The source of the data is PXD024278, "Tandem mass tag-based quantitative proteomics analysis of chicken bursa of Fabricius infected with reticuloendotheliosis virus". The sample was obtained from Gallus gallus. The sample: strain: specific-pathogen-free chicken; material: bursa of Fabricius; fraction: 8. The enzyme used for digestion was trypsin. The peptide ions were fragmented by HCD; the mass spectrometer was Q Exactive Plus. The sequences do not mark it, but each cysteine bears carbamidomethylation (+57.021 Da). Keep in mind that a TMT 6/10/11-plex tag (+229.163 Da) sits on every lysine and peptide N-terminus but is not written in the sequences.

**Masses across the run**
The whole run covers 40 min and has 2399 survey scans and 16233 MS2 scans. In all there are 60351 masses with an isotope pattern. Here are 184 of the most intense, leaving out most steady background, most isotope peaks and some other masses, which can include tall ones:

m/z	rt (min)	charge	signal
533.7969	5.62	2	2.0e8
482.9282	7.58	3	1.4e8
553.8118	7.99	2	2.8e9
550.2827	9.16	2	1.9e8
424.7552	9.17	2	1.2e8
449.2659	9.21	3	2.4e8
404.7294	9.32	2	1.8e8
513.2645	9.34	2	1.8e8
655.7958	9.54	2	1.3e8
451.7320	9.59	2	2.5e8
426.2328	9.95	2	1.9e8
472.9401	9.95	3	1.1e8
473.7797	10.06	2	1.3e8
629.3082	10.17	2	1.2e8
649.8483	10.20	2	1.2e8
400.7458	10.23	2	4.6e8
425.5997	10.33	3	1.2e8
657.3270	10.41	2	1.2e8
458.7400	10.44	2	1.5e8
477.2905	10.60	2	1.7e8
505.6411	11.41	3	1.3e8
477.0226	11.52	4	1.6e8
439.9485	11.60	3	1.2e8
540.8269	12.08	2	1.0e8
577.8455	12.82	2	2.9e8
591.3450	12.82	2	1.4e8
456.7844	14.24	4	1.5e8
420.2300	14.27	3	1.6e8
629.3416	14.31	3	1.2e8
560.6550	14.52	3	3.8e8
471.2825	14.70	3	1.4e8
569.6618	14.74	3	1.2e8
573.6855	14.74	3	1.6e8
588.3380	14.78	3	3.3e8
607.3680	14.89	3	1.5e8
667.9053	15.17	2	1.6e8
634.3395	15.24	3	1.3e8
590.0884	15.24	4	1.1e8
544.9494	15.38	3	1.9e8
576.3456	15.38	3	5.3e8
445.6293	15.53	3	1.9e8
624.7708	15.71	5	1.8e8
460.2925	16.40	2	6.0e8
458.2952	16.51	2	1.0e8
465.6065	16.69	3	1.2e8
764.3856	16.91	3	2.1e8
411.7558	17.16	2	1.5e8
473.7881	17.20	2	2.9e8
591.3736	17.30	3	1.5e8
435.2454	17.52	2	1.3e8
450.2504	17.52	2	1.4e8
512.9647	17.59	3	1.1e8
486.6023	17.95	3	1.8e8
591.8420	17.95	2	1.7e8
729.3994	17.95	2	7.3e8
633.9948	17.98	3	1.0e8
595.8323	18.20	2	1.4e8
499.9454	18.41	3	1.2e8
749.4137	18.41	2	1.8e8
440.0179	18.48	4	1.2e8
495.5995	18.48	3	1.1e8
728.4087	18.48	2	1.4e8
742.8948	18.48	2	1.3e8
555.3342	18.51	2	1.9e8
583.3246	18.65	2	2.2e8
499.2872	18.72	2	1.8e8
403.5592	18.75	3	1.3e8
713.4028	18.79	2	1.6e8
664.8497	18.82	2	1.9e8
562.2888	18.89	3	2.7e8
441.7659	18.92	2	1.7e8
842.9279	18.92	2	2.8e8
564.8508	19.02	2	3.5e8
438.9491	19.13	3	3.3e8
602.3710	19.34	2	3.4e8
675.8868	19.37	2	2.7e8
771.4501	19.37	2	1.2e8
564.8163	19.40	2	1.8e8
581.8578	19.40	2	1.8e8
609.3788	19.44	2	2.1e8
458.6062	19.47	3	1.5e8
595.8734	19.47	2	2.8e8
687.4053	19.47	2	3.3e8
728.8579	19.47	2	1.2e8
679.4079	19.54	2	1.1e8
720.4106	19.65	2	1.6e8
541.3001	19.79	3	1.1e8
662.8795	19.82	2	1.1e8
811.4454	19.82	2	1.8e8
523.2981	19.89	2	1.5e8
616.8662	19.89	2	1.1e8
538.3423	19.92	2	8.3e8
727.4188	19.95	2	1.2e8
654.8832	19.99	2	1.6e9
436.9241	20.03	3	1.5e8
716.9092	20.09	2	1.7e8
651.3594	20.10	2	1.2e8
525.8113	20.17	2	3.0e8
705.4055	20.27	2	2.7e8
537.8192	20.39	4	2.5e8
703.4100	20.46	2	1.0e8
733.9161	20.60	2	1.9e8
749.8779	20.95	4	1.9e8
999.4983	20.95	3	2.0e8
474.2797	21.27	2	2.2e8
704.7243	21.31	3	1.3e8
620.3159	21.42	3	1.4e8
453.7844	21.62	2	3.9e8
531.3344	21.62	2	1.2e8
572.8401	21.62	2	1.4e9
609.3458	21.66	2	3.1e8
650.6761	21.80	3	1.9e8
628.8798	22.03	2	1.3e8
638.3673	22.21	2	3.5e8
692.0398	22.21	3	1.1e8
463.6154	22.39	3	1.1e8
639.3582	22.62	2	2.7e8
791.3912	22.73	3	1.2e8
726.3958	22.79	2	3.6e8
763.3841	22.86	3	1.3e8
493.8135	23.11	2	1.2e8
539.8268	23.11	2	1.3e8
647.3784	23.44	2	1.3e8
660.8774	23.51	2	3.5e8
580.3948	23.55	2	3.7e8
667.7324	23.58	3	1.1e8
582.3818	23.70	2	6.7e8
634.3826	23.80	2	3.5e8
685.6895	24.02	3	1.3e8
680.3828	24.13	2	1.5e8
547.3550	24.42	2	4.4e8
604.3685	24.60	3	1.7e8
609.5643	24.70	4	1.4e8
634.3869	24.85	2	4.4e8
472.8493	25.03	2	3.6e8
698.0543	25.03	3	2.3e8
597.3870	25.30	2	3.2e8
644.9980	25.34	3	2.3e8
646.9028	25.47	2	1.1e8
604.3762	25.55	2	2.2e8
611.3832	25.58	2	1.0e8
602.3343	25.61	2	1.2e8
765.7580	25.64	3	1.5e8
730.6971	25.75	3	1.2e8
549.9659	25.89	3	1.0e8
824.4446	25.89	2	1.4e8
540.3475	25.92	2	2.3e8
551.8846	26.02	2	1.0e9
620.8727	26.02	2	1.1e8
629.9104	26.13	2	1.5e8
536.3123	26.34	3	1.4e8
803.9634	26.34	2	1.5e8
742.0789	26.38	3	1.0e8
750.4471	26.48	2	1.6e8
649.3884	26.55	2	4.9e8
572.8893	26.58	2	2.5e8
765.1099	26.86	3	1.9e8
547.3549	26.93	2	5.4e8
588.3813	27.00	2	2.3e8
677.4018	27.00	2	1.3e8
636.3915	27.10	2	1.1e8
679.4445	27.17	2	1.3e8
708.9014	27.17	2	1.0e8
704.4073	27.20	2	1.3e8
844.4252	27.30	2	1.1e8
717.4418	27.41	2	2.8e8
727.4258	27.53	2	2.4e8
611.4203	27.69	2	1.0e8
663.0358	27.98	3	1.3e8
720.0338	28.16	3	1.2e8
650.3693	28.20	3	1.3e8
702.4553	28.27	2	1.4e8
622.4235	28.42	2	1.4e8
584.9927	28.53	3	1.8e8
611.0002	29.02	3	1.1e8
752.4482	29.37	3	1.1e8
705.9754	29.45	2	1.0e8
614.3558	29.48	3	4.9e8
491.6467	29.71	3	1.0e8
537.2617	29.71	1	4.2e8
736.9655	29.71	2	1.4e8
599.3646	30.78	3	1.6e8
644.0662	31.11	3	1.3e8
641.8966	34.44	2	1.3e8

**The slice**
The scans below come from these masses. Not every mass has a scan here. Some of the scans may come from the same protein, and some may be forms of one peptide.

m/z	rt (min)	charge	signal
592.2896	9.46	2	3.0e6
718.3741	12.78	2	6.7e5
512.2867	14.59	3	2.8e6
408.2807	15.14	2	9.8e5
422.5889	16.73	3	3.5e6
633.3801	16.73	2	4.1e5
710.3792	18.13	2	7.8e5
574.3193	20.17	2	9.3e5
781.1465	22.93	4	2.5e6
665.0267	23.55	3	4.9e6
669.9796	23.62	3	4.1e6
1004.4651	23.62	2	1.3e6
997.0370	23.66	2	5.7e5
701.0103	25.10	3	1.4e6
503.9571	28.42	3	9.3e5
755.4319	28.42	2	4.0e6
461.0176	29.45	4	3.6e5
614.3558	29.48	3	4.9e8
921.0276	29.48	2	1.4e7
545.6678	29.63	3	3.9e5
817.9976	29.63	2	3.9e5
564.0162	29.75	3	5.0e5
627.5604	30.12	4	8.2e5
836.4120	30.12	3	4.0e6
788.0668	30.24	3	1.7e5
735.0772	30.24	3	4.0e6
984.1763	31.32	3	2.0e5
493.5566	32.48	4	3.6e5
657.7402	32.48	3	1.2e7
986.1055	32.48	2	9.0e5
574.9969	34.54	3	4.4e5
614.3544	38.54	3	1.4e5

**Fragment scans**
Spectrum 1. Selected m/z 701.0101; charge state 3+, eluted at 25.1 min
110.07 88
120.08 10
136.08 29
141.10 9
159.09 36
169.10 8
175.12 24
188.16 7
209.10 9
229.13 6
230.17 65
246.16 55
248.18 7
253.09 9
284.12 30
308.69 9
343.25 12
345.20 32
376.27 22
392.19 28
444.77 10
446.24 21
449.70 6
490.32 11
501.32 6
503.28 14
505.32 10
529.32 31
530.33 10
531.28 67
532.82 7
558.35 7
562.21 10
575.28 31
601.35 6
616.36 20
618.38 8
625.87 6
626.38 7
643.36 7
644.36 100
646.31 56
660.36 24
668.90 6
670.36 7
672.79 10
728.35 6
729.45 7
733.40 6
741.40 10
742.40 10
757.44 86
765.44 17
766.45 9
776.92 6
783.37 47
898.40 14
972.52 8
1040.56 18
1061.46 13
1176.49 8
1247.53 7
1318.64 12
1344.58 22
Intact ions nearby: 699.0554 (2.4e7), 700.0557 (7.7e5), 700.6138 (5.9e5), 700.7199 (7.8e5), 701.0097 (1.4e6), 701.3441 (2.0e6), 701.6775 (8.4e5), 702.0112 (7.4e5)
Candidates:
  DWILPADYDHAEAEAR (prob. 99%)
From: Reticulocalbin-3 (LOC107050717, A0A8V0XAM1)
Peak labels: 644.36: b3; 110.07: imm(H); 757.44: b4; 531.28: b2; 230.17: whole tag; 646.31: y6; 246.16: y2; 783.37: y7; 159.09: imm(W); 345.20: b1; 575.28: y5; 284.12: internal-PAD; 136.08: imm(Y); 392.19: y7 2+; 175.12: y1; 1344.58: y12; 446.24: y4; 616.36: a3; 1040.56: b7; 503.28: a2; 898.40: y8; 1061.46: y9; 1318.64: b9; 562.21: internal-PADYD; 672.79: y12 2+; 209.10: internal-HA; 141.10: internal-PA-CO; 253.09: internal-DH; 169.10: internal-PA; 1176.49: y10; 1247.53: y11; 449.70: y8 2+; 728.35: b10 2+; 229.13: y2-NH3

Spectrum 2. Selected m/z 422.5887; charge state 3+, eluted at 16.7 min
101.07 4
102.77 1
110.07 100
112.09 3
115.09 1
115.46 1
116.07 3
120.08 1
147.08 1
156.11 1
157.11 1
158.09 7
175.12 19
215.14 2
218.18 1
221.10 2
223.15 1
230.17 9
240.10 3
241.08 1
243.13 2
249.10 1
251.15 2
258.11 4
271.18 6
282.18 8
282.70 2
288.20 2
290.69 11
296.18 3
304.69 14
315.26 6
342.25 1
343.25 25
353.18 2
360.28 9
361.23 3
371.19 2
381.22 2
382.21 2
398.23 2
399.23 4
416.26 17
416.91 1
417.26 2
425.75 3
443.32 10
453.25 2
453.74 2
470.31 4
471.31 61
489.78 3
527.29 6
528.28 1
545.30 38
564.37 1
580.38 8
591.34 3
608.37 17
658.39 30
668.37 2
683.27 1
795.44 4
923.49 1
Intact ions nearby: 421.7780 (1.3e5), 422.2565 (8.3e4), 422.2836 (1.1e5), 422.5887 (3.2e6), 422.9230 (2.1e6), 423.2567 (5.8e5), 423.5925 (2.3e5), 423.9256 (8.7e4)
Candidates:
  LQHLEQLR (prob. 99%)
From: [histone H3]-trimethyl-L-lysine(27) demethylase (KDM6A, A0A8V0Y9D2)
Peak labels: 110.07: imm(H); 471.31: b2; 545.30: y4; 658.39: y5; 343.25: b1; 175.12: y1; 608.37: b3; 416.26: y3; 304.69: b3 2+; 443.32: a2; 230.17: whole tag; 580.38: a3; 158.09: y1-NH3; 315.26: a1; 271.18: y2-NH3; 527.29: y4-H2O; 258.11: internal-EQ; 795.44: y6; 101.07: imm(Q); 399.23: y3-NH3; 361.23: b4 2+; 425.75: b5 2+; 489.78: b6 2+; 296.18: b3-NH3 2+; 112.09: imm(R-NH3); 240.10: internal-EQ-H2O; 288.20: y2; 243.13: internal-LE; 371.19: internal-LEQ; 251.15: internal-HL; 453.74: y7-NH3 2+; 453.25: y7-H2O 2+; 353.18: internal-LEQ-H2O; 215.14: internal-LE-CO; 398.23: y6 2+; 223.15: internal-HL-CO; 528.28: y4-NH3; 416.91: parent-NH3 3+; 157.11: y1-H2O

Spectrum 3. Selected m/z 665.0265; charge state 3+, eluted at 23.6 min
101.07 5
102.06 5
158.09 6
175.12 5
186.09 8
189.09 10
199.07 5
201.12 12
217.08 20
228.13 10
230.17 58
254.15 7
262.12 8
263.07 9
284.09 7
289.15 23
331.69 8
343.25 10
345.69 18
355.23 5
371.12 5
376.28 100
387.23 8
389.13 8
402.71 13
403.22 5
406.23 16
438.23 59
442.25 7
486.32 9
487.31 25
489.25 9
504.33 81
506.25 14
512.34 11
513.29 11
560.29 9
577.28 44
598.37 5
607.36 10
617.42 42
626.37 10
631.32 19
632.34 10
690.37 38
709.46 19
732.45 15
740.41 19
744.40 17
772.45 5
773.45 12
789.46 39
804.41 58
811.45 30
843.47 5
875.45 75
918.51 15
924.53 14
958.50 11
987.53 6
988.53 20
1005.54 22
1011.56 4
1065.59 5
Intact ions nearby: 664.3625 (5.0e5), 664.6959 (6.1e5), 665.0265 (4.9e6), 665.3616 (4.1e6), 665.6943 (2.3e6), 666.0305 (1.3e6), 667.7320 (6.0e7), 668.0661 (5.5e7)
Candidates:
  M(+15.99)EAINALSEGDLQK (prob. 99%)
From: Hsc70-interacting protein (ST13, Q5ZLF0)
Peak labels: 376.28: y1; 504.33: y2; 875.45: b6; 804.41: b5; 230.17: whole tag; 577.28: b3; 617.42: y3; 789.46: y5; 690.37: b4; 811.45: b6-CH4SO; 487.31: y2-NH3; 1005.54: y7; 988.53: b7; 217.08: internal-SE; 740.41: b5-CH4SO; 732.45: y4; 918.51: y6; 506.25: b2; 201.12: internal-LS; 513.29: b3-CH4SO; 228.13: internal-IN; 189.09: internal-SE-CO; 626.37: b4-CH4SO; 486.32: y2-H2O; 186.09: internal-NA; 389.13: internal-SEGD; 442.25: b2-CH4SO; 158.09: internal-NA-CO; 987.53: y7-H2O; 101.07: imm(Q); 102.06: imm(E); 199.07: internal-SE-H2O; 1011.56: b8-CH4SO

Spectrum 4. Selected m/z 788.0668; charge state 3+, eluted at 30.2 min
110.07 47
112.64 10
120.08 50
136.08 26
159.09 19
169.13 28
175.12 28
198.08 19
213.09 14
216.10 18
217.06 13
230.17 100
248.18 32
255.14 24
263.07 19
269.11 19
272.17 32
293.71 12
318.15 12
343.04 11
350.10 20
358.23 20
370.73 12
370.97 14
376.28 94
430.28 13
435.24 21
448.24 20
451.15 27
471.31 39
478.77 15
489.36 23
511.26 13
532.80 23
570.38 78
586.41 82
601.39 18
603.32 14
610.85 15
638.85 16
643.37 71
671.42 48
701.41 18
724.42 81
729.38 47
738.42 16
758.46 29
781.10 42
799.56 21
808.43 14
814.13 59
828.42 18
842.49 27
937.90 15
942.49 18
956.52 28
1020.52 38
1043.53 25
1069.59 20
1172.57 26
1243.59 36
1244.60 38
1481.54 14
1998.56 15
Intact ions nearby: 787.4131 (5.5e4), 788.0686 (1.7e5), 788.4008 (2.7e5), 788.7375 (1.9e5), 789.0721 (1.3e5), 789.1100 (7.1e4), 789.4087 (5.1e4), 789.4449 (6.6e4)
Candidates:
  QLVTSM(+15.99)DVAETNVFFYPR (prob. 99%)
From: SEC24 homolog C, COPII coat complex component (SEC24C, E1BUD8)
Peak labels: 230.17: whole tag; 570.38: b3; 120.08: imm(F); 671.42: b4; 729.38: y5; 471.31: b2; 1020.52: b7; 1243.59: y10; 272.17: y2; 758.46: b5; 175.12: y1; 956.52: b7-CH4SO; 451.15: internal-TSM(+15.99)D; 1172.57: y9; 136.08: imm(Y); 1043.53: y8; 255.14: y2-NH3; 435.24: y3; 350.10: internal-SM(+15.99)D; 358.23: b1; 942.49: y7

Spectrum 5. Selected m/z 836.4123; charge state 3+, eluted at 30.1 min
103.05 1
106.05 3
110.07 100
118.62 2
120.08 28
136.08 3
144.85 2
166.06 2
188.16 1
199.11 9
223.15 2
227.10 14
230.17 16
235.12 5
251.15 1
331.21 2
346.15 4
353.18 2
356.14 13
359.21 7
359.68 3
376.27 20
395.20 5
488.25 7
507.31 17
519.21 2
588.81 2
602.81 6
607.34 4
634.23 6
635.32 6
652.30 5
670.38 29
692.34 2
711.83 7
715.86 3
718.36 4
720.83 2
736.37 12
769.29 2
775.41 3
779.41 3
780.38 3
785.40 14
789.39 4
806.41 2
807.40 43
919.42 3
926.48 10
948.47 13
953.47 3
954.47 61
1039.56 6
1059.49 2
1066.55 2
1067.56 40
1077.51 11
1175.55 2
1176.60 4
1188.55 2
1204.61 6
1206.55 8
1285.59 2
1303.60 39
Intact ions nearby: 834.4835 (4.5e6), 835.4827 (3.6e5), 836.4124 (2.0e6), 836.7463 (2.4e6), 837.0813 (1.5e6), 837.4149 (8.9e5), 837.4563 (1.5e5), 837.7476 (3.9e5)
Candidates:
  EEFTAFLHPEEYDYMK (prob. 99%)
From: Reticulocalbin-3 (LOC107050717, A0A8V0XAM1)
Peak labels: 110.07: imm(H); 954.47: b6; 807.40: b5; 1067.56: b7; 1303.60: y8; 670.38: y3; 120.08: imm(F); 376.27: y1; 507.31: y2; 230.17: whole tag; 785.40: y4; 227.10: internal-PE; 356.14: internal-PEE; 948.47: y5; 736.37: b4; 1077.51: y6; 926.48: a6; 199.11: internal-PE-CO; 1206.55: y7; 359.21: b1; 711.83: y9-H2O 2+; 488.25: b2; 635.32: b3; 634.23: internal-PEEYD; 1039.56: a7; 1204.61: b8; 602.81: b8 2+; 652.30: y8 2+; 235.12: internal-HP; 718.36: b4-H2O; 789.39: b5-H2O; 919.42: b13 2+; 715.86: b10 2+; 136.08: imm(Y); 779.41: a5; 780.38: b11 2+; 720.83: y9 2+; 1059.49: y6-H2O; 331.21: a1; 1188.55: y7-H2O; 1285.59: y8-H2O; 223.15: internal-LH-CO; 251.15: internal-LH

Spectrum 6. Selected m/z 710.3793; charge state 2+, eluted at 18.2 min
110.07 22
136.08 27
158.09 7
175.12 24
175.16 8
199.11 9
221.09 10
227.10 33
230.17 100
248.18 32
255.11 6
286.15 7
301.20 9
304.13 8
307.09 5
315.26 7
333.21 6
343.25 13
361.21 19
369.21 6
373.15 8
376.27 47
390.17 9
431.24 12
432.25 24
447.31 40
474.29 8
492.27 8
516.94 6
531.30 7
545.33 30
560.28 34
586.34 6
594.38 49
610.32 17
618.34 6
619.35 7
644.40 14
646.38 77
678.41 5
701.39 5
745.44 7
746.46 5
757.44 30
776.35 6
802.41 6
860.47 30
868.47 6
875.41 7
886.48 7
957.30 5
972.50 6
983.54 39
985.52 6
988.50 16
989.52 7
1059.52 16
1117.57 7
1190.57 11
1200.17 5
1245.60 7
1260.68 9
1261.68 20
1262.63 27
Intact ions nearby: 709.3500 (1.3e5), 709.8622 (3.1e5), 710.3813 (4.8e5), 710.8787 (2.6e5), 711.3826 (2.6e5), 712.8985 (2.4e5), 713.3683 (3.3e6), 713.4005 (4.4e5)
Candidates:
  MALVTDEQQR (prob. 99%)
From: AT-rich interactive domain-containing protein 3 (ARID3A, A0A8V1AC20)
Peak labels: 230.17: whole tag; 560.28: y4; 545.33: b3; 860.47: b6; 175.12: y1; 432.25: b2; 361.21: b1; 988.50: y8; 644.40: b4; 431.24: y3; 1117.57: b8; 875.41: y7; 286.15: y2-NH3; 745.44: b5; 989.52: b7; 158.09: y1-NH3; 776.35: y6; 333.21: a1

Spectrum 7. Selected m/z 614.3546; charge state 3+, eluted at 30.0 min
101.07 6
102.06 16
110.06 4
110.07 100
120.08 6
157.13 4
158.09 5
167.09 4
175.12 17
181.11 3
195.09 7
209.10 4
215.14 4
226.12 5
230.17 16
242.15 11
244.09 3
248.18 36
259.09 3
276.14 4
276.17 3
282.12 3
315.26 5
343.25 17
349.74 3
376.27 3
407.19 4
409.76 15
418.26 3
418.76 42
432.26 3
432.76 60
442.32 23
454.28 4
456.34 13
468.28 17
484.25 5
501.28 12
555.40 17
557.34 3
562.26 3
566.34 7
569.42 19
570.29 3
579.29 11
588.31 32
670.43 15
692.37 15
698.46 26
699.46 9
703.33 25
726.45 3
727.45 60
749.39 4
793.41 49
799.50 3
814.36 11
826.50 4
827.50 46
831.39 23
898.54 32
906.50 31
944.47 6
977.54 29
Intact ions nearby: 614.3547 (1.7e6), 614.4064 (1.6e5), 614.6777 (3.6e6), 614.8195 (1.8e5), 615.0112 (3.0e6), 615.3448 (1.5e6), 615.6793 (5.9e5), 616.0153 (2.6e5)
Candidates:
  LVIN(+0.98)GHAITIFQER (prob. 99%)
From: Glyceraldehyde-3-phosphate dehydrogenase (GAPDH, P00356)
Peak labels: 110.07: imm(H); 727.45: b5; 432.76: b6 2+; 793.41: y6; 906.50: y7; 977.54: y8; 442.32: b2; 343.25: b1; 175.12: y1; 555.40: b3; 468.28: b7 2+; 102.06: imm(E); 230.17: whole tag; 692.37: y5; 670.43: b4; 579.29: y4; 699.46: a5; 566.34: b9-H2O 2+; 195.09: internal-GH; 101.07: imm(Q); 120.08: imm(F); 158.09: y1-NH3; 315.26: a1; 209.10: internal-HA; 167.09: internal-GH-CO; 215.14: internal-IT; 562.26: y4-NH3; 181.11: internal-HA-CO

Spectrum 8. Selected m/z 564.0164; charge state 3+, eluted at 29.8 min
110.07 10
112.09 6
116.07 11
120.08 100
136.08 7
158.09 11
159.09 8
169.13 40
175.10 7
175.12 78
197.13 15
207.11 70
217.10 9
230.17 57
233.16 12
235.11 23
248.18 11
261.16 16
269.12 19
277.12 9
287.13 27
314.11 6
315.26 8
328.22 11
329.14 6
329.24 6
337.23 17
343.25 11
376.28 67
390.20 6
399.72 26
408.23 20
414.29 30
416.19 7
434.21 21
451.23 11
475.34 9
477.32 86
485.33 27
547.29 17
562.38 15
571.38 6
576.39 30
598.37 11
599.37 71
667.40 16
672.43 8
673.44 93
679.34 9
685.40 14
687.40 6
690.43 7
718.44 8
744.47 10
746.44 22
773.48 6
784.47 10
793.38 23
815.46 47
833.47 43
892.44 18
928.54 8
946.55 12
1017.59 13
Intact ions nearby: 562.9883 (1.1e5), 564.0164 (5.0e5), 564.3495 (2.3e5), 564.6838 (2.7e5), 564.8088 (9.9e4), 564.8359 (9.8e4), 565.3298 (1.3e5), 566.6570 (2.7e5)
Candidates:
  LAANFSLAPVTK (prob. 99%)
From: Meiosis regulator and mRNA stability factor 1 (MARF1, E1BZ85)
Peak labels: 120.08: imm(F); 673.44: y4; 477.32: y2; 599.37: b4; 207.11: internal-FS-CO; 376.28: y1; 230.17: whole tag; 815.46: b6-H2O; 833.47: b6; 169.13: internal-PV-CO; 414.29: b2; 576.39: y3; 485.33: b3; 235.11: internal-FS; 746.44: b5; 337.23: y4 2+; 197.13: internal-PV; 1017.59: b8; 946.55: b7; 343.25: b1; 328.22: y4-H2O 2+; 744.47: y5; 217.10: internal-FS-H2O; 928.54: b7-H2O; 315.26: a1

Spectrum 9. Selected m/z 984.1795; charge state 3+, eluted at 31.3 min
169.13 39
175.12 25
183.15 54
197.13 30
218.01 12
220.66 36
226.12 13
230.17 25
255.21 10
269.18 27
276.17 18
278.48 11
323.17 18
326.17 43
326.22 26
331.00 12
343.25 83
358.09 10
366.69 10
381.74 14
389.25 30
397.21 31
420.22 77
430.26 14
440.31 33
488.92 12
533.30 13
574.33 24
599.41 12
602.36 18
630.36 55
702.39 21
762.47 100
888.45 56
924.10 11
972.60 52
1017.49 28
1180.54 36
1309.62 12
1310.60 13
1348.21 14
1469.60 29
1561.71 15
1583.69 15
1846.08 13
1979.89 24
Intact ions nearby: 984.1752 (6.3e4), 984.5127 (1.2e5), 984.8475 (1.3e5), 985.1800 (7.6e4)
Candidates:
  LPPPQPIPVEALCEYEGEQGQITR (prob. 99%)
From: Periplakin (PPL, A0A8V0Z0W8)
Peak labels: 762.47: b5; 343.25: b1; 420.22: internal-PPPQ; 888.45: y8; 630.36: internal-PPPQPI; 972.60: b7; 326.17: internal-PVE; 169.13: internal-PV-CO; 440.31: b2; 397.21: internal-PVEA; 197.13: internal-PV; 389.25: y3; 1017.49: y9; 230.17: whole tag; 175.12: y1; 574.33: y5; 702.39: y6; 323.17: internal-PPQ; 276.17: y2; 226.12: internal-PQ; 533.30: internal-PPQPI

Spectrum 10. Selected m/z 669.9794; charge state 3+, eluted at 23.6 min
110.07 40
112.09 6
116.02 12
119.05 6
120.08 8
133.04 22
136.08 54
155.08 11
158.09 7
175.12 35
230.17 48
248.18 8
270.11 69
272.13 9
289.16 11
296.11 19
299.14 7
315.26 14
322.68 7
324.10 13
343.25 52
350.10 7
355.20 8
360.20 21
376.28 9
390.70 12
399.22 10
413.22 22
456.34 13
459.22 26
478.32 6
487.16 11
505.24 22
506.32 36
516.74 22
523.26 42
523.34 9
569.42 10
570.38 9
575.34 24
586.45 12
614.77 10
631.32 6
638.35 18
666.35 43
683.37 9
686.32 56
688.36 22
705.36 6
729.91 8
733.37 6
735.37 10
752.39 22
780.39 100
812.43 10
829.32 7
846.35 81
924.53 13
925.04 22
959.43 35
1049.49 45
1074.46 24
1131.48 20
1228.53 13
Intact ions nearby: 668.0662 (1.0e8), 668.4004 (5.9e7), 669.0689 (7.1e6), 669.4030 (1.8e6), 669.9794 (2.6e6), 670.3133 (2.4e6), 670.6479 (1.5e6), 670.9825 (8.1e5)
Candidates:
  LYCNPGDICYYANR (prob. 99%)
From: Collagen type IV alpha 2 chain (COL4A2, A0A8V0YNS3)
Peak labels: 780.39: b4; 846.35: y6; 270.11: internal-PGD; 686.32: y5; 136.08: imm(Y); 343.25: b1; 230.17: whole tag; 1049.49: b7; 666.35: b3; 523.26: y4; 506.32: b2; 959.43: y7; 175.12: y1; 1074.46: y8; 752.39: a4; 133.04: imm(C(cam)); 360.20: y3; 1131.48: y9; 296.11: internal-YC-CO; 638.35: a3; 315.26: a1; 324.10: internal-YC; 155.08: internal-PG; 289.16: y2; 487.16: internal-CYY; 614.77: y10 2+; 272.13: y2-NH3; 158.09: y1-NH3; 829.32: y6-NH3; 478.32: a2; 112.09: imm(R-NH3)

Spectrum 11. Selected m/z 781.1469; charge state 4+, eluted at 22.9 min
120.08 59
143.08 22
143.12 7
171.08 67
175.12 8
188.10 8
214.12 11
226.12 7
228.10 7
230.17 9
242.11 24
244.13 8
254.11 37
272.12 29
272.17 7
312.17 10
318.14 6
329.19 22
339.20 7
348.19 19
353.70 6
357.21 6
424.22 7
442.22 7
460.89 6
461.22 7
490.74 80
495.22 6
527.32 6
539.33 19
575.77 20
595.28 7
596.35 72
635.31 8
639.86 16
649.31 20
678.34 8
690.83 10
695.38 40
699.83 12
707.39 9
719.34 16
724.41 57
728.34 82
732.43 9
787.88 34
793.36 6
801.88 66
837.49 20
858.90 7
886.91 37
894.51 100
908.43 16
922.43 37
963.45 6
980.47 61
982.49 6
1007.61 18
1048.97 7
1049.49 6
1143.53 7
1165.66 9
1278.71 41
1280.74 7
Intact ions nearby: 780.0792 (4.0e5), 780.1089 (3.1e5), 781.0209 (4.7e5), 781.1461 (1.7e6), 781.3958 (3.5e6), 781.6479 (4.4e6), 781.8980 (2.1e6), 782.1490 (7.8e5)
Candidates:
  HRGDP(+15.99)GDP(+15.99)GFTGFP(+15.99)GAP(+15.99)GTLGIQGPIGPR (prob. 70%)
From: Collagen type IV alpha 2 chain (COL4A2, A0A8V0YNS3), if the peptide is right
Peak labels: 894.51: y9; 728.34: b12 2+; 490.74: b7 2+; 596.35: y6; 171.08: internal-P(+15.99)G; 801.88: b13 2+; 980.47: b7; 120.08: imm(F); 724.41: y7; 1278.71: y13; 695.38: b4; 254.11: internal-P(+15.99)GT-H2O; 886.91: b15 2+; 922.43: b16 2+; 272.12: internal-P(+15.99)GT; 242.11: internal-P(+15.99)GA; 329.19: y3; 143.08: internal-P(+15.99)G-CO; 575.77: b9 2+; 837.49: y8; 649.31: b10 2+; 348.19: b4 2+; 539.33: y5; 719.34: b12-H2O 2+; 639.86: y13 2+; 699.83: b11 2+; 312.17: y3-NH3; 690.83: b11-H2O 2+; 1165.66: y12; 230.17: whole tag; 707.39: y7-NH3; 175.12: y1; 272.17: y2; 424.22: b6-H2O 2+; 1048.97: b19-H2O 2+; 318.14: internal-P(+15.99)GF; 793.36: b13-NH3 2+; 963.45: b7-NH3

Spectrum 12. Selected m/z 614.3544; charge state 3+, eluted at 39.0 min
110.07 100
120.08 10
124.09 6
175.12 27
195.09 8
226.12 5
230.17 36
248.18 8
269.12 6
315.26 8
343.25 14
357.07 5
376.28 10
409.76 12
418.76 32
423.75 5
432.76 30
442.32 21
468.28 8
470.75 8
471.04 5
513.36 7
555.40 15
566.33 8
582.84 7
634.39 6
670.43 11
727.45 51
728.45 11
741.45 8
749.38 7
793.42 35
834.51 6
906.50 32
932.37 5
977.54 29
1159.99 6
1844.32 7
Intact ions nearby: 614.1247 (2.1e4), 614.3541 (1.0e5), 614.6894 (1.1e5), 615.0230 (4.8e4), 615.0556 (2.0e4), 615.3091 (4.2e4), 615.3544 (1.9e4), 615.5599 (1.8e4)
The same precursor as scan 7, but 9 min later. Recurring here: scan 7's b4, b5, b6 2+, b7 2+, y1, y6, y7 and y8.
Candidates:
  LVIN(+0.98)GHAITIFQER (prob. 99%)
From: Glyceraldehyde-3-phosphate dehydrogenase (GAPDH, P00356)
Peak labels: 110.07: imm(H); 727.45: b5; 230.17: whole tag; 793.42: y6; 906.50: y7; 432.76: b6 2+; 977.54: y8; 175.12: y1; 442.32: b2; 555.40: b3; 343.25: b1; 670.43: b4; 120.08: imm(F); 315.26: a1; 468.28: b7 2+; 195.09: internal-GH; 566.33: b9-H2O 2+; 423.75: b6-H2O 2+

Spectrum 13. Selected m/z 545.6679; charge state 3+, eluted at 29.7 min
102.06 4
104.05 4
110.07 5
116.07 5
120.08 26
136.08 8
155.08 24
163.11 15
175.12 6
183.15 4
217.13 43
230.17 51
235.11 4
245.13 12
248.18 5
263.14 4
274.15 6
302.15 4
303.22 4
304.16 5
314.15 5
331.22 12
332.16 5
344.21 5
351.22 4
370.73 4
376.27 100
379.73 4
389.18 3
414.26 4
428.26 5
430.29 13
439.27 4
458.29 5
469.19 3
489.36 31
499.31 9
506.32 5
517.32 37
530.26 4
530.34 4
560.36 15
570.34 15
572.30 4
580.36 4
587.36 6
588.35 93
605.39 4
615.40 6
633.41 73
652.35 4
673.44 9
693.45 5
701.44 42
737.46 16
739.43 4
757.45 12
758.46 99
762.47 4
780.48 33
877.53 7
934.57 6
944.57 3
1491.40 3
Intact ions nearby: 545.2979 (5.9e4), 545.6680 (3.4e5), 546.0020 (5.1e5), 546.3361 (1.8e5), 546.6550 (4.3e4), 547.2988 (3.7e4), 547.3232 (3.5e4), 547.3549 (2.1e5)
Candidates:
  TVSALGPFSGLK (prob. 99%)
From: KRR1 small subunit processome component (RCJMB04_11h12, Q5ZKE0)
Peak labels: 376.27: y1; 758.46: b6; 588.35: b4; 633.41: y4; 230.17: whole tag; 217.13: internal-PF-CO; 701.44: b5; 517.32: b3; 780.48: y5; 489.36: y2; 120.08: imm(F); 155.08: internal-GP; 570.34: b4-H2O; 560.36: a4; 430.29: b2; 331.22: b1; 245.13: internal-PF; 499.31: b3-H2O; 673.44: a5; 877.53: y6; 615.40: y4-H2O; 314.15: internal-PFS-H2O; 332.16: internal-PFS; 439.27: y6 2+; 235.11: internal-FS; 302.15: internal-GPF; 762.47: y5-H2O; 303.22: a1; 389.18: internal-GPFS

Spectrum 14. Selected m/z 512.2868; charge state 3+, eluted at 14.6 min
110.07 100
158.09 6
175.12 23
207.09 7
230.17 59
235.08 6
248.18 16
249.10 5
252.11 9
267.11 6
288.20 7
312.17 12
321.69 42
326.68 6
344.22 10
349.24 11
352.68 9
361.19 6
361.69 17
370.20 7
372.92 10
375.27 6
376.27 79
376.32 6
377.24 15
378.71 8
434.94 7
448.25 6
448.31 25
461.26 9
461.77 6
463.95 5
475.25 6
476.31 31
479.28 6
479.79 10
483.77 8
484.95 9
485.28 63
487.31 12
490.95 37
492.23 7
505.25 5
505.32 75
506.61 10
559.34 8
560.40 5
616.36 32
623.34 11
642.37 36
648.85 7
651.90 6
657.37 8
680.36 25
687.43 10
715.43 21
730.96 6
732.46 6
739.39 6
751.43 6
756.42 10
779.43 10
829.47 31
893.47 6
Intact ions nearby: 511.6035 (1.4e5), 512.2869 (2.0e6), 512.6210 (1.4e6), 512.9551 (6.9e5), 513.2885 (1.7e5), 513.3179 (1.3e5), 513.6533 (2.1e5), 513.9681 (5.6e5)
Candidates:
  FVM(+15.99)GVNHEK (prob. 99%)
From: Glyceraldehyde-3-phosphate dehydrogenase (GAPDH, P00356)
Peak labels: 110.07: imm(H); 376.27: y1; 505.32: y2; 230.17: whole tag; 321.69: y3 2+; 490.95: parent-CH4SO 3+; 642.37: y3; 616.36: b4-CH4SO; 829.47: b6-CH4SO; 476.31: b2; 680.36: b4; 448.31: a2; 715.43: b5-CH4SO; 377.24: b1; 487.31: y2-H2O; 623.34: b3; 349.24: a1; 506.61: parent-NH3 3+; 756.42: y4; 779.43: b5; 252.11: internal-NH; 559.34: b3-CH4SO; 378.71: y4 2+; 370.20: y4-NH3 2+; 893.47: b6; 267.11: internal-HE; 739.39: y4-NH3; 751.43: a5; 448.25: y6-NH3 2+; 249.10: internal-HE-H2O

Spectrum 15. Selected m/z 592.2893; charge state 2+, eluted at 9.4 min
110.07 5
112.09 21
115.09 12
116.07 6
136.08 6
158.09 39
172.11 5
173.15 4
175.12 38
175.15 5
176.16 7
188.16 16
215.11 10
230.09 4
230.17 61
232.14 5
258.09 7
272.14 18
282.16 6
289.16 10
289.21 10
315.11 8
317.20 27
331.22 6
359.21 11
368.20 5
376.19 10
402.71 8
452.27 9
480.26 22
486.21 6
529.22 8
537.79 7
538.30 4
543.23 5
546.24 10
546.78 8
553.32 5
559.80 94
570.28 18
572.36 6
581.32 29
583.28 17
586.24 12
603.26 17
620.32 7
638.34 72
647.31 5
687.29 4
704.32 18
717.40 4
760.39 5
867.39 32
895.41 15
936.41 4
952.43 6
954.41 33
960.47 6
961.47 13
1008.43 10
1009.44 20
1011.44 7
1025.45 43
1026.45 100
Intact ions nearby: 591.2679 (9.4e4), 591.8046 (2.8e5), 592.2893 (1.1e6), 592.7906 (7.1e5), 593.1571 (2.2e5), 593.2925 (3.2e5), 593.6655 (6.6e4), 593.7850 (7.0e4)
Candidates:
  SYTGPCGGR (prob. 99%)
From: Collagen type IV alpha 2 chain (COL4A2, A0A8V0YNS3)
Peak labels: 638.34: b4; 230.17: whole tag; 158.09: y1-NH3; 175.12: y1; 867.39: y8; 581.32: b3; 317.20: b1; 480.26: b2; 112.09: imm(R-NH3); 704.32: y7; 272.14: y3-NH3; 603.26: y6; 583.28: parent-H2O 2+; 895.41: b6; 586.24: y6-NH3; 289.21: a1; 289.16: y3; 215.11: y2-NH3; 546.24: y5; 452.27: a2; 529.22: y5-NH3; 315.11: internal-GPC; 258.09: internal-PC; 620.32: b4-H2O; 952.43: b7; 136.08: imm(Y); 553.32: a3; 232.14: y2; 230.09: internal-PC-CO; 687.29: y7-NH3

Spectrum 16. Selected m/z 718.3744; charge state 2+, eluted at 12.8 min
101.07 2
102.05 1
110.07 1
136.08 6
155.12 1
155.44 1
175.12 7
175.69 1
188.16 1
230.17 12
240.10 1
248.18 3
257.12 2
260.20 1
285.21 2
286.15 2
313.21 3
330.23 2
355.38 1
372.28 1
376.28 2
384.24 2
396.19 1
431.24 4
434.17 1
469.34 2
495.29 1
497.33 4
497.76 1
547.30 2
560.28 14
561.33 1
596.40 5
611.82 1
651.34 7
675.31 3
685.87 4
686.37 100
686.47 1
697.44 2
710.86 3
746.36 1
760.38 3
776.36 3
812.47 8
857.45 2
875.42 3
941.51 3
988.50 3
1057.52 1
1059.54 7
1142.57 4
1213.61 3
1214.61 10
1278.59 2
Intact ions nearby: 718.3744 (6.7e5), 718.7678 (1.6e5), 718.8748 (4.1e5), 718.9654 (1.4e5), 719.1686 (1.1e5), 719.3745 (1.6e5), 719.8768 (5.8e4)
Compared with scan 6, the neutral mass is about 15.99 Da heavier. Recurring here: scan 6's y1, y3, y4, y6, y7 and y8. Shifted by that mass: scan 6's b3 to 561.33.
Candidates:
  M(+15.99)ALVTDEQQR (prob. 99%)
From: AT-rich interactive domain-containing protein 3 (ARID3A, A0A8V1AC20)
Peak labels: 686.37: parent-CH4SO 2+; 560.28: y4; 230.17: whole tag; 812.47: b6-CH4SO; 175.12: y1; 1059.54: y9; 431.24: y3; 497.33: b3-CH4SO; 941.51: b7-CH4SO; 875.42: y7; 776.36: y6; 988.50: y8; 675.31: y5; 384.24: b2-CH4SO; 286.15: y2-NH3; 101.07: imm(Q); 697.44: b5-CH4SO; 561.33: b3; 102.05: imm(E)

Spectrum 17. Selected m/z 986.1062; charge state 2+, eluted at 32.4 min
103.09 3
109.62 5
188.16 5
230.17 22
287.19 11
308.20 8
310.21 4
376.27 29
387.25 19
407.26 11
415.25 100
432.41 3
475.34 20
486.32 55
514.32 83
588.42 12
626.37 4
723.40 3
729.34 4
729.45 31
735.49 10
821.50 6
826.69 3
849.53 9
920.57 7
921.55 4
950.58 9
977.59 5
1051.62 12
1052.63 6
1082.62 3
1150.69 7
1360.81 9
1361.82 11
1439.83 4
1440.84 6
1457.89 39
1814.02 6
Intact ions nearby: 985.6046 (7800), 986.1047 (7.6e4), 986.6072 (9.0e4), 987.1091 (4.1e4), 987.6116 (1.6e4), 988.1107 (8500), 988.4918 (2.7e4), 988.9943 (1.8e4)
Candidates:
  GQVPPLVTTNFLVK (prob. 99%)
From: SEC24 homolog C, COPII coat complex component (SEC24C, E1BUD8)
Peak labels: 415.25: b2; 514.32: b3; 486.32: a3; 1457.89: y11; 729.45: y11 2+; 376.27: y1; 230.17: whole tag; 475.34: y2; 387.25: a2; 1051.62: y7; 588.42: y3; 287.19: b1; 1361.82: y10 13C; 407.26: internal-VPPL; 735.49: y4; 849.53: y5; 1360.81: y10; 950.58: y6; 308.20: internal-PPL; 1150.69: y8; 920.57: b7; 821.50: b6; 1440.84: y11-NH3; 977.59: parent-NH3 2+

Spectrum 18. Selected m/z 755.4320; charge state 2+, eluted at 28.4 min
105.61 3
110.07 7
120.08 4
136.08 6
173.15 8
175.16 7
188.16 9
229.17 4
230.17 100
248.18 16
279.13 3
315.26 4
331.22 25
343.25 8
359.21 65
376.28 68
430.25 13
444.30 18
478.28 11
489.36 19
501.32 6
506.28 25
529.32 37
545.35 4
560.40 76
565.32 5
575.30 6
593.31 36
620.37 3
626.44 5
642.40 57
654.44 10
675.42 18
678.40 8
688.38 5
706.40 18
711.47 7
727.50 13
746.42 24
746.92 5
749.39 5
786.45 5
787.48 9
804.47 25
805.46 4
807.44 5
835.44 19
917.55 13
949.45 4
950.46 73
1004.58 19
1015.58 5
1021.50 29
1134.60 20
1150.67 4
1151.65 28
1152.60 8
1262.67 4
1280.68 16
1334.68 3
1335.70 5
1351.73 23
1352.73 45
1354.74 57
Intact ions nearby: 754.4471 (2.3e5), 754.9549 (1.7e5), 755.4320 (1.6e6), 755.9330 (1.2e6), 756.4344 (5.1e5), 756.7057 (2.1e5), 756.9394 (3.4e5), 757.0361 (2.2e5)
Candidates:
  EFSIEDALK (prob. 99%)
From: Periplakin (PPL, A0A8V0Z0W8)
Peak labels: 230.17: whole tag; 560.40: y3; 950.46: b6; 376.28: y1; 359.21: b1; 593.31: b3; 1021.50: b7; 1151.65: y8; 506.28: b2; 804.47: y5; 331.22: a1; 746.42: parent-H2O 2+; 1134.60: b8; 835.44: b5; 489.36: y2; 1004.58: y7; 675.42: y4; 706.40: b4; 917.55: y6; 478.28: a2; 678.40: a4; 575.30: b3-H2O; 565.32: a3; 688.38: b4-H2O; 807.44: a5; 746.92: parent-NH3 2+; 786.45: y5-H2O; 120.08: imm(F)

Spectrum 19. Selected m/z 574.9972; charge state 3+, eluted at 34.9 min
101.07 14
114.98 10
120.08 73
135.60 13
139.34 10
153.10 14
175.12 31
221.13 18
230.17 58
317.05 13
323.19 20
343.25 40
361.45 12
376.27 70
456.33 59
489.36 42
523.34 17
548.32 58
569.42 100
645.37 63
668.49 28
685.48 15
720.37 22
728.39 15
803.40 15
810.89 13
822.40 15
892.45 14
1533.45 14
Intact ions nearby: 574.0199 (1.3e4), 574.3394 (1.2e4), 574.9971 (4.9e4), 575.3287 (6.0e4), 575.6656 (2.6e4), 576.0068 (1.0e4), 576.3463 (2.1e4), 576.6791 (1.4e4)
Candidates: unidentified

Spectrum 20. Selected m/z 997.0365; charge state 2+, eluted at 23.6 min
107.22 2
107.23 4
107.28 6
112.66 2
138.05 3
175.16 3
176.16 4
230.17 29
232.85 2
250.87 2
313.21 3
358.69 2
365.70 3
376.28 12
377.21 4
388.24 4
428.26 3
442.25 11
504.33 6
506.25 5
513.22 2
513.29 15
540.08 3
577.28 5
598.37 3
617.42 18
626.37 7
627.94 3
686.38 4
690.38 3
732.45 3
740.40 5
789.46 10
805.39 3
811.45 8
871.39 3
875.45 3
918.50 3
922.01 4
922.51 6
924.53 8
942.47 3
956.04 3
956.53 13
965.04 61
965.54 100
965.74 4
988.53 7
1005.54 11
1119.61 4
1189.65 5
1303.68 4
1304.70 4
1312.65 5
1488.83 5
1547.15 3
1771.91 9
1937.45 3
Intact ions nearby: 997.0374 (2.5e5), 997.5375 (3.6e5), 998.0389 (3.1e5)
Same neutral mass as scan 3, at another charge and at about the same time. Recurring here: that scan's b7, y1, y2, y3, y4, y5, y6 and y7.
Candidates:
  M(+15.99)EAINALSEGDLQK (prob. 99%)
From: Hsc70-interacting protein (ST13, Q5ZLF0)
Peak labels: 965.54: parent-CH4SO 2+ 13C; 965.04: parent-CH4SO 2+; 230.17: whole tag; 617.42: y3; 513.29: b3-CH4SO; 376.28: y1; 442.25: b2-CH4SO; 1005.54: y7; 789.46: y5; 811.45: b6-CH4SO; 626.37: b4-CH4SO; 988.53: b7; 504.33: y2; 1189.65: y9; 506.25: b2; 577.28: b3; 1312.65: b11-CH4SO; 1303.68: y10; 377.21: b1; 875.45: b6; 732.45: y4; 918.50: y6; 690.38: b4

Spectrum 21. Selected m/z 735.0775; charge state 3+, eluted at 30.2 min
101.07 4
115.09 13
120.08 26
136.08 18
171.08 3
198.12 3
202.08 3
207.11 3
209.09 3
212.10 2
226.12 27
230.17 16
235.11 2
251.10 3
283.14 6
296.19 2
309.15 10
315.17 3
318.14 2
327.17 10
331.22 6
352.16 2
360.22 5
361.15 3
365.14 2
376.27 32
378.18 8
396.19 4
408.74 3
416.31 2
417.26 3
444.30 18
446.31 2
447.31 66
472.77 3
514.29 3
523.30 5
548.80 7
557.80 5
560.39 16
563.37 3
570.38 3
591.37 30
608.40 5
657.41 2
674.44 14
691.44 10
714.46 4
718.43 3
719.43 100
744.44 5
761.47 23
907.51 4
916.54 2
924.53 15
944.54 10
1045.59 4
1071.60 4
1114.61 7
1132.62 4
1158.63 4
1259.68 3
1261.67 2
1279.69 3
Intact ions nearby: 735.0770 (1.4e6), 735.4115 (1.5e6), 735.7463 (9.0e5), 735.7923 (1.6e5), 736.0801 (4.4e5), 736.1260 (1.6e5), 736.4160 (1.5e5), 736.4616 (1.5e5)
Candidates:
  TLFQPQTSFYSNLAK (prob. 99%)
From: SEC24 homolog C, COPII coat complex component (SEC24C, E1BUD8)
Peak labels: 719.43: b4; 447.31: y2; 376.27: y1; 591.37: b3; 226.12: internal-QP; 120.08: imm(F); 761.47: y5; 136.08: imm(Y); 444.30: b2; 230.17: whole tag; 560.39: y3; 924.53: y6; 674.44: y4; 309.15: internal-PQT-H2O; 691.44: a4; 944.54: b6; 327.17: internal-PQT; 1114.61: b8-H2O; 331.22: b1; 744.44: y5-NH3; 1132.62: b8; 101.07: imm(Q); 1071.60: y7; 1045.59: b7; 1158.63: y8; 907.51: y6-NH3; 202.08: internal-SN; 1259.68: y9; 198.12: internal-QP-CO; 1279.69: b9; 563.37: a3; 315.17: internal-SNL; 251.10: internal-YS; 207.11: internal-SF-CO; 916.54: a6; 657.41: y4-NH3; 365.14: internal-YSN; 235.11: internal-SF; 416.31: a2; 1261.67: b9-H2O

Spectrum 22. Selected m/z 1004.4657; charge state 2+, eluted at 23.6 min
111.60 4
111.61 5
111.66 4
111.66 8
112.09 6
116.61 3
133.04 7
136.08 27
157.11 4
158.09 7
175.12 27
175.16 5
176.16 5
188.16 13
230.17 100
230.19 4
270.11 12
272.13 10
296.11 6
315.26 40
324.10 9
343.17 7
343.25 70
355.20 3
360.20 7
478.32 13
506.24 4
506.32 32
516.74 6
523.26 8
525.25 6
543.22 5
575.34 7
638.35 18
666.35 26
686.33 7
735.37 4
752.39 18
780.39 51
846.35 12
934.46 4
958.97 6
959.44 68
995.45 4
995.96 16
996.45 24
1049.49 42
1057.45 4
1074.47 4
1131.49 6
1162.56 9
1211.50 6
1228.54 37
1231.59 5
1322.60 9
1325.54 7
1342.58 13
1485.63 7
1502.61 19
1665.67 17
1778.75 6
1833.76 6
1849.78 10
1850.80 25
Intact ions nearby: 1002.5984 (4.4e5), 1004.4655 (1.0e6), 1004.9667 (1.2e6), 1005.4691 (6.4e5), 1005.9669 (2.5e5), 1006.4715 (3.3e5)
Same neutral mass as scan 10, at another charge and at about the same time. The peaks in common include that scan's y1, y3, y4, y5, y6, y7, y8 and y9.
Candidates:
  LYCNPGDICYYANR (prob. 99%)
From: Collagen type IV alpha 2 chain (COL4A2, A0A8V0YNS3)
Peak labels: 230.17: whole tag; 343.25: b1; 959.44: y7; 780.39: b4; 1049.49: b7; 315.26: a1; 1228.54: y10; 506.32: b2; 136.08: imm(Y); 175.12: y1; 666.35: b3; 1502.61: y12; 752.39: a4; 638.35: a3; 1665.67: y13; 478.32: a2; 1342.58: y11; 846.35: y6; 270.11: internal-PGD; 272.13: y2-NH3; 1162.56: b8; 324.10: internal-YC; 1322.60: b9; 523.26: y4; 360.20: y3; 133.04: imm(C(cam)); 158.09: y1-NH3; 343.17: y3-NH3; 686.33: y5; 296.11: internal-YC-CO; 1131.49: y9; 112.09: imm(R-NH3); 543.22: internal-PGDIC; 157.11: y1-H2O; 934.46: b6; 1074.47: y8; 995.45: parent-H2O 2+; 1057.45: y8-NH3

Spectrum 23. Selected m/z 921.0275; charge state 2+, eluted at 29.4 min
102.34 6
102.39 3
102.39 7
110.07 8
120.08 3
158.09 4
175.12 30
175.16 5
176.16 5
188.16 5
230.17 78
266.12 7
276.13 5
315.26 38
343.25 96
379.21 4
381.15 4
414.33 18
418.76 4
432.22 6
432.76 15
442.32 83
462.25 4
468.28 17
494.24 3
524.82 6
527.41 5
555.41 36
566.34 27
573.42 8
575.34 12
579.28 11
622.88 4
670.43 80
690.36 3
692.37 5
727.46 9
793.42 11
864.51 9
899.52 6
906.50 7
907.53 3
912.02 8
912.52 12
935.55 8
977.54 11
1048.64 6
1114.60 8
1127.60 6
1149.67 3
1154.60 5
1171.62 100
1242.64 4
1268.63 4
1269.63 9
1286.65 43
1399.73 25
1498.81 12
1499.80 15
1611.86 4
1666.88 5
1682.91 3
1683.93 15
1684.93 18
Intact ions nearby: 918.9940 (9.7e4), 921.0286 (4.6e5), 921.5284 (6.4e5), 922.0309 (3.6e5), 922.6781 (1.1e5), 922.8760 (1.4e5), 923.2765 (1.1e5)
Same neutral mass as scan 12, at another charge, but 10 min earlier. Recurring here: scan 12's b3, b4, b5, b7 2+, y1, y6, y7 and y8.
Candidates:
  LVIN(+0.98)GHAITIFQER (prob. 99%)
From: Glyceraldehyde-3-phosphate dehydrogenase (GAPDH, P00356)
Peak labels: 1171.62: y10; 343.25: b1; 442.32: b2; 670.43: b4; 230.17: whole tag; 1286.65: y11; 315.26: a1; 555.41: b3; 175.12: y1; 566.34: b9-H2O 2+; 1399.73: y12; 414.33: a2; 468.28: b7 2+; 1499.80: y13 13C; 575.34: b9 2+; 912.52: parent-H2O 2+ 13C; 1498.81: y13; 793.42: y6; 977.54: y8; 579.28: y4; 1269.63: y11-NH3; 727.46: b5; 864.51: b6; 110.07: imm(H); 912.02: parent-H2O 2+; 1114.60: y9; 935.55: b7; 906.50: y7; 266.12: internal-GHA; 1048.64: b8; 432.22: y3; 524.82: b8 2+; 527.41: a3; 1154.60: y10-NH3; 276.13: internal-FQ; 692.37: y5; 158.09: y1-NH3; 381.15: internal-N(+0.98)GHA; 622.88: b10-H2O 2+; 1268.63: y11-H2O; 379.21: internal-GHAI; 120.08: imm(F); 1149.67: b9

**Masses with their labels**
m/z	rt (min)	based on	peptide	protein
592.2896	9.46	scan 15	SYTGPCGGR	COL4A2
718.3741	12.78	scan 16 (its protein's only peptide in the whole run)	M(+15.99)ALVTDEQQR	ARID3A (rests on one peptide)
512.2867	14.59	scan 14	FVM(+15.99)GVNHEK	GAPDH
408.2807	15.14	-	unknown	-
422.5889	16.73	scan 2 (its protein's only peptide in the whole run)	LQHLEQLR	KDM6A (rests on one peptide)
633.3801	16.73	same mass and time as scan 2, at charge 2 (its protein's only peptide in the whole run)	LQHLEQLR	KDM6A (rests on one peptide)
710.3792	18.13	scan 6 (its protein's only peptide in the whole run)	MALVTDEQQR	ARID3A (rests on one peptide)
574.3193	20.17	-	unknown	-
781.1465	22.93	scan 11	HRGDP(+15.99)GDP(+15.99)GFTGFP(+15.99)GAP(+15.99)GTLGIQGPIGPR (uncertain)	COL4A2, if the peptide is right
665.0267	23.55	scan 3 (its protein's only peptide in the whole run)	M(+15.99)EAINALSEGDLQK	ST13 (rests on one peptide)
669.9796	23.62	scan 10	LYCNPGDICYYANR	COL4A2
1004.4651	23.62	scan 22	LYCNPGDICYYANR	COL4A2
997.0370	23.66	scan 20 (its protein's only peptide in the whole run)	M(+15.99)EAINALSEGDLQK	ST13 (rests on one peptide)
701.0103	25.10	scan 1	DWILPADYDHAEAEAR	Reticulocalbin-3 (A0A8V0XAM1)
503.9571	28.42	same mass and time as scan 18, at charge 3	EFSIEDALK	PPL
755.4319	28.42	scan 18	EFSIEDALK	PPL
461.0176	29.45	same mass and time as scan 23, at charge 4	LVIN(+0.98)GHAITIFQER	GAPDH
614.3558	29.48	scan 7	LVIN(+0.98)GHAITIFQER	GAPDH
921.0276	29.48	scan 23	LVIN(+0.98)GHAITIFQER	GAPDH
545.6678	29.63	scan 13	TVSALGPFSGLK	KRR1 small subunit processome component (Q5ZKE0)
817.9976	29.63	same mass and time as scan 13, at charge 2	TVSALGPFSGLK	KRR1 small subunit processome component (Q5ZKE0)
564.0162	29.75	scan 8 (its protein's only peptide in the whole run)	LAANFSLAPVTK	MARF1 (rests on one peptide)
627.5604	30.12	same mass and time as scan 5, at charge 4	EEFTAFLHPEEYDYMK	Reticulocalbin-3 (A0A8V0XAM1)
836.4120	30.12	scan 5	EEFTAFLHPEEYDYMK	Reticulocalbin-3 (A0A8V0XAM1)
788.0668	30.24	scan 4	QLVTSM(+15.99)DVAETNVFFYPR	SEC24C
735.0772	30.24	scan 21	TLFQPQTSFYSNLAK	SEC24C
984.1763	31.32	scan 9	LPPPQPIPVEALCEYEGEQGQITR	PPL
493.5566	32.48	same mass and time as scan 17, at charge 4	GQVPPLVTTNFLVK	SEC24C
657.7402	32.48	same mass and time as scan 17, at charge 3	GQVPPLVTTNFLVK	SEC24C
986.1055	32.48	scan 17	GQVPPLVTTNFLVK	SEC24C
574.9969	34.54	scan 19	unknown	-
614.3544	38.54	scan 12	LVIN(+0.98)GHAITIFQER	GAPDH

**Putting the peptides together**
- Scans 1 and 5: 2 peptides of Reticulocalbin-3 (LOC107050717, A0A8V0XAM1). These scans cover residues 219-234 and 301-316 of its 338 residues.
- Scans 4, 17 and 21: 3 peptides of SEC24 homolog C, COPII coat complex component (SEC24C, E1BUD8). These scans cover residues 376-389, 696-710 and 958-975 of its 1119 residues.
- Scans 7, 12, 14 and 23: 2 peptides of Glyceraldehyde-3-phosphate dehydrogenase (GAPDH, P00356). These scans cover residues 65-78 and 129-137 of its 333 residues.
- Scans 9 and 18: 2 peptides of Periplakin (PPL, A0A8V0Z0W8). These scans cover residues 425-448 and 1747-1755 of its 1792 residues.
- Scans 10, 15 and 22: 2 peptides of Collagen type IV alpha 2 chain (COL4A2, A0A8V0YNS3). These scans cover residues 39-47 and 1551-1564 of its 1715 residues. Scan 11 may belong here too.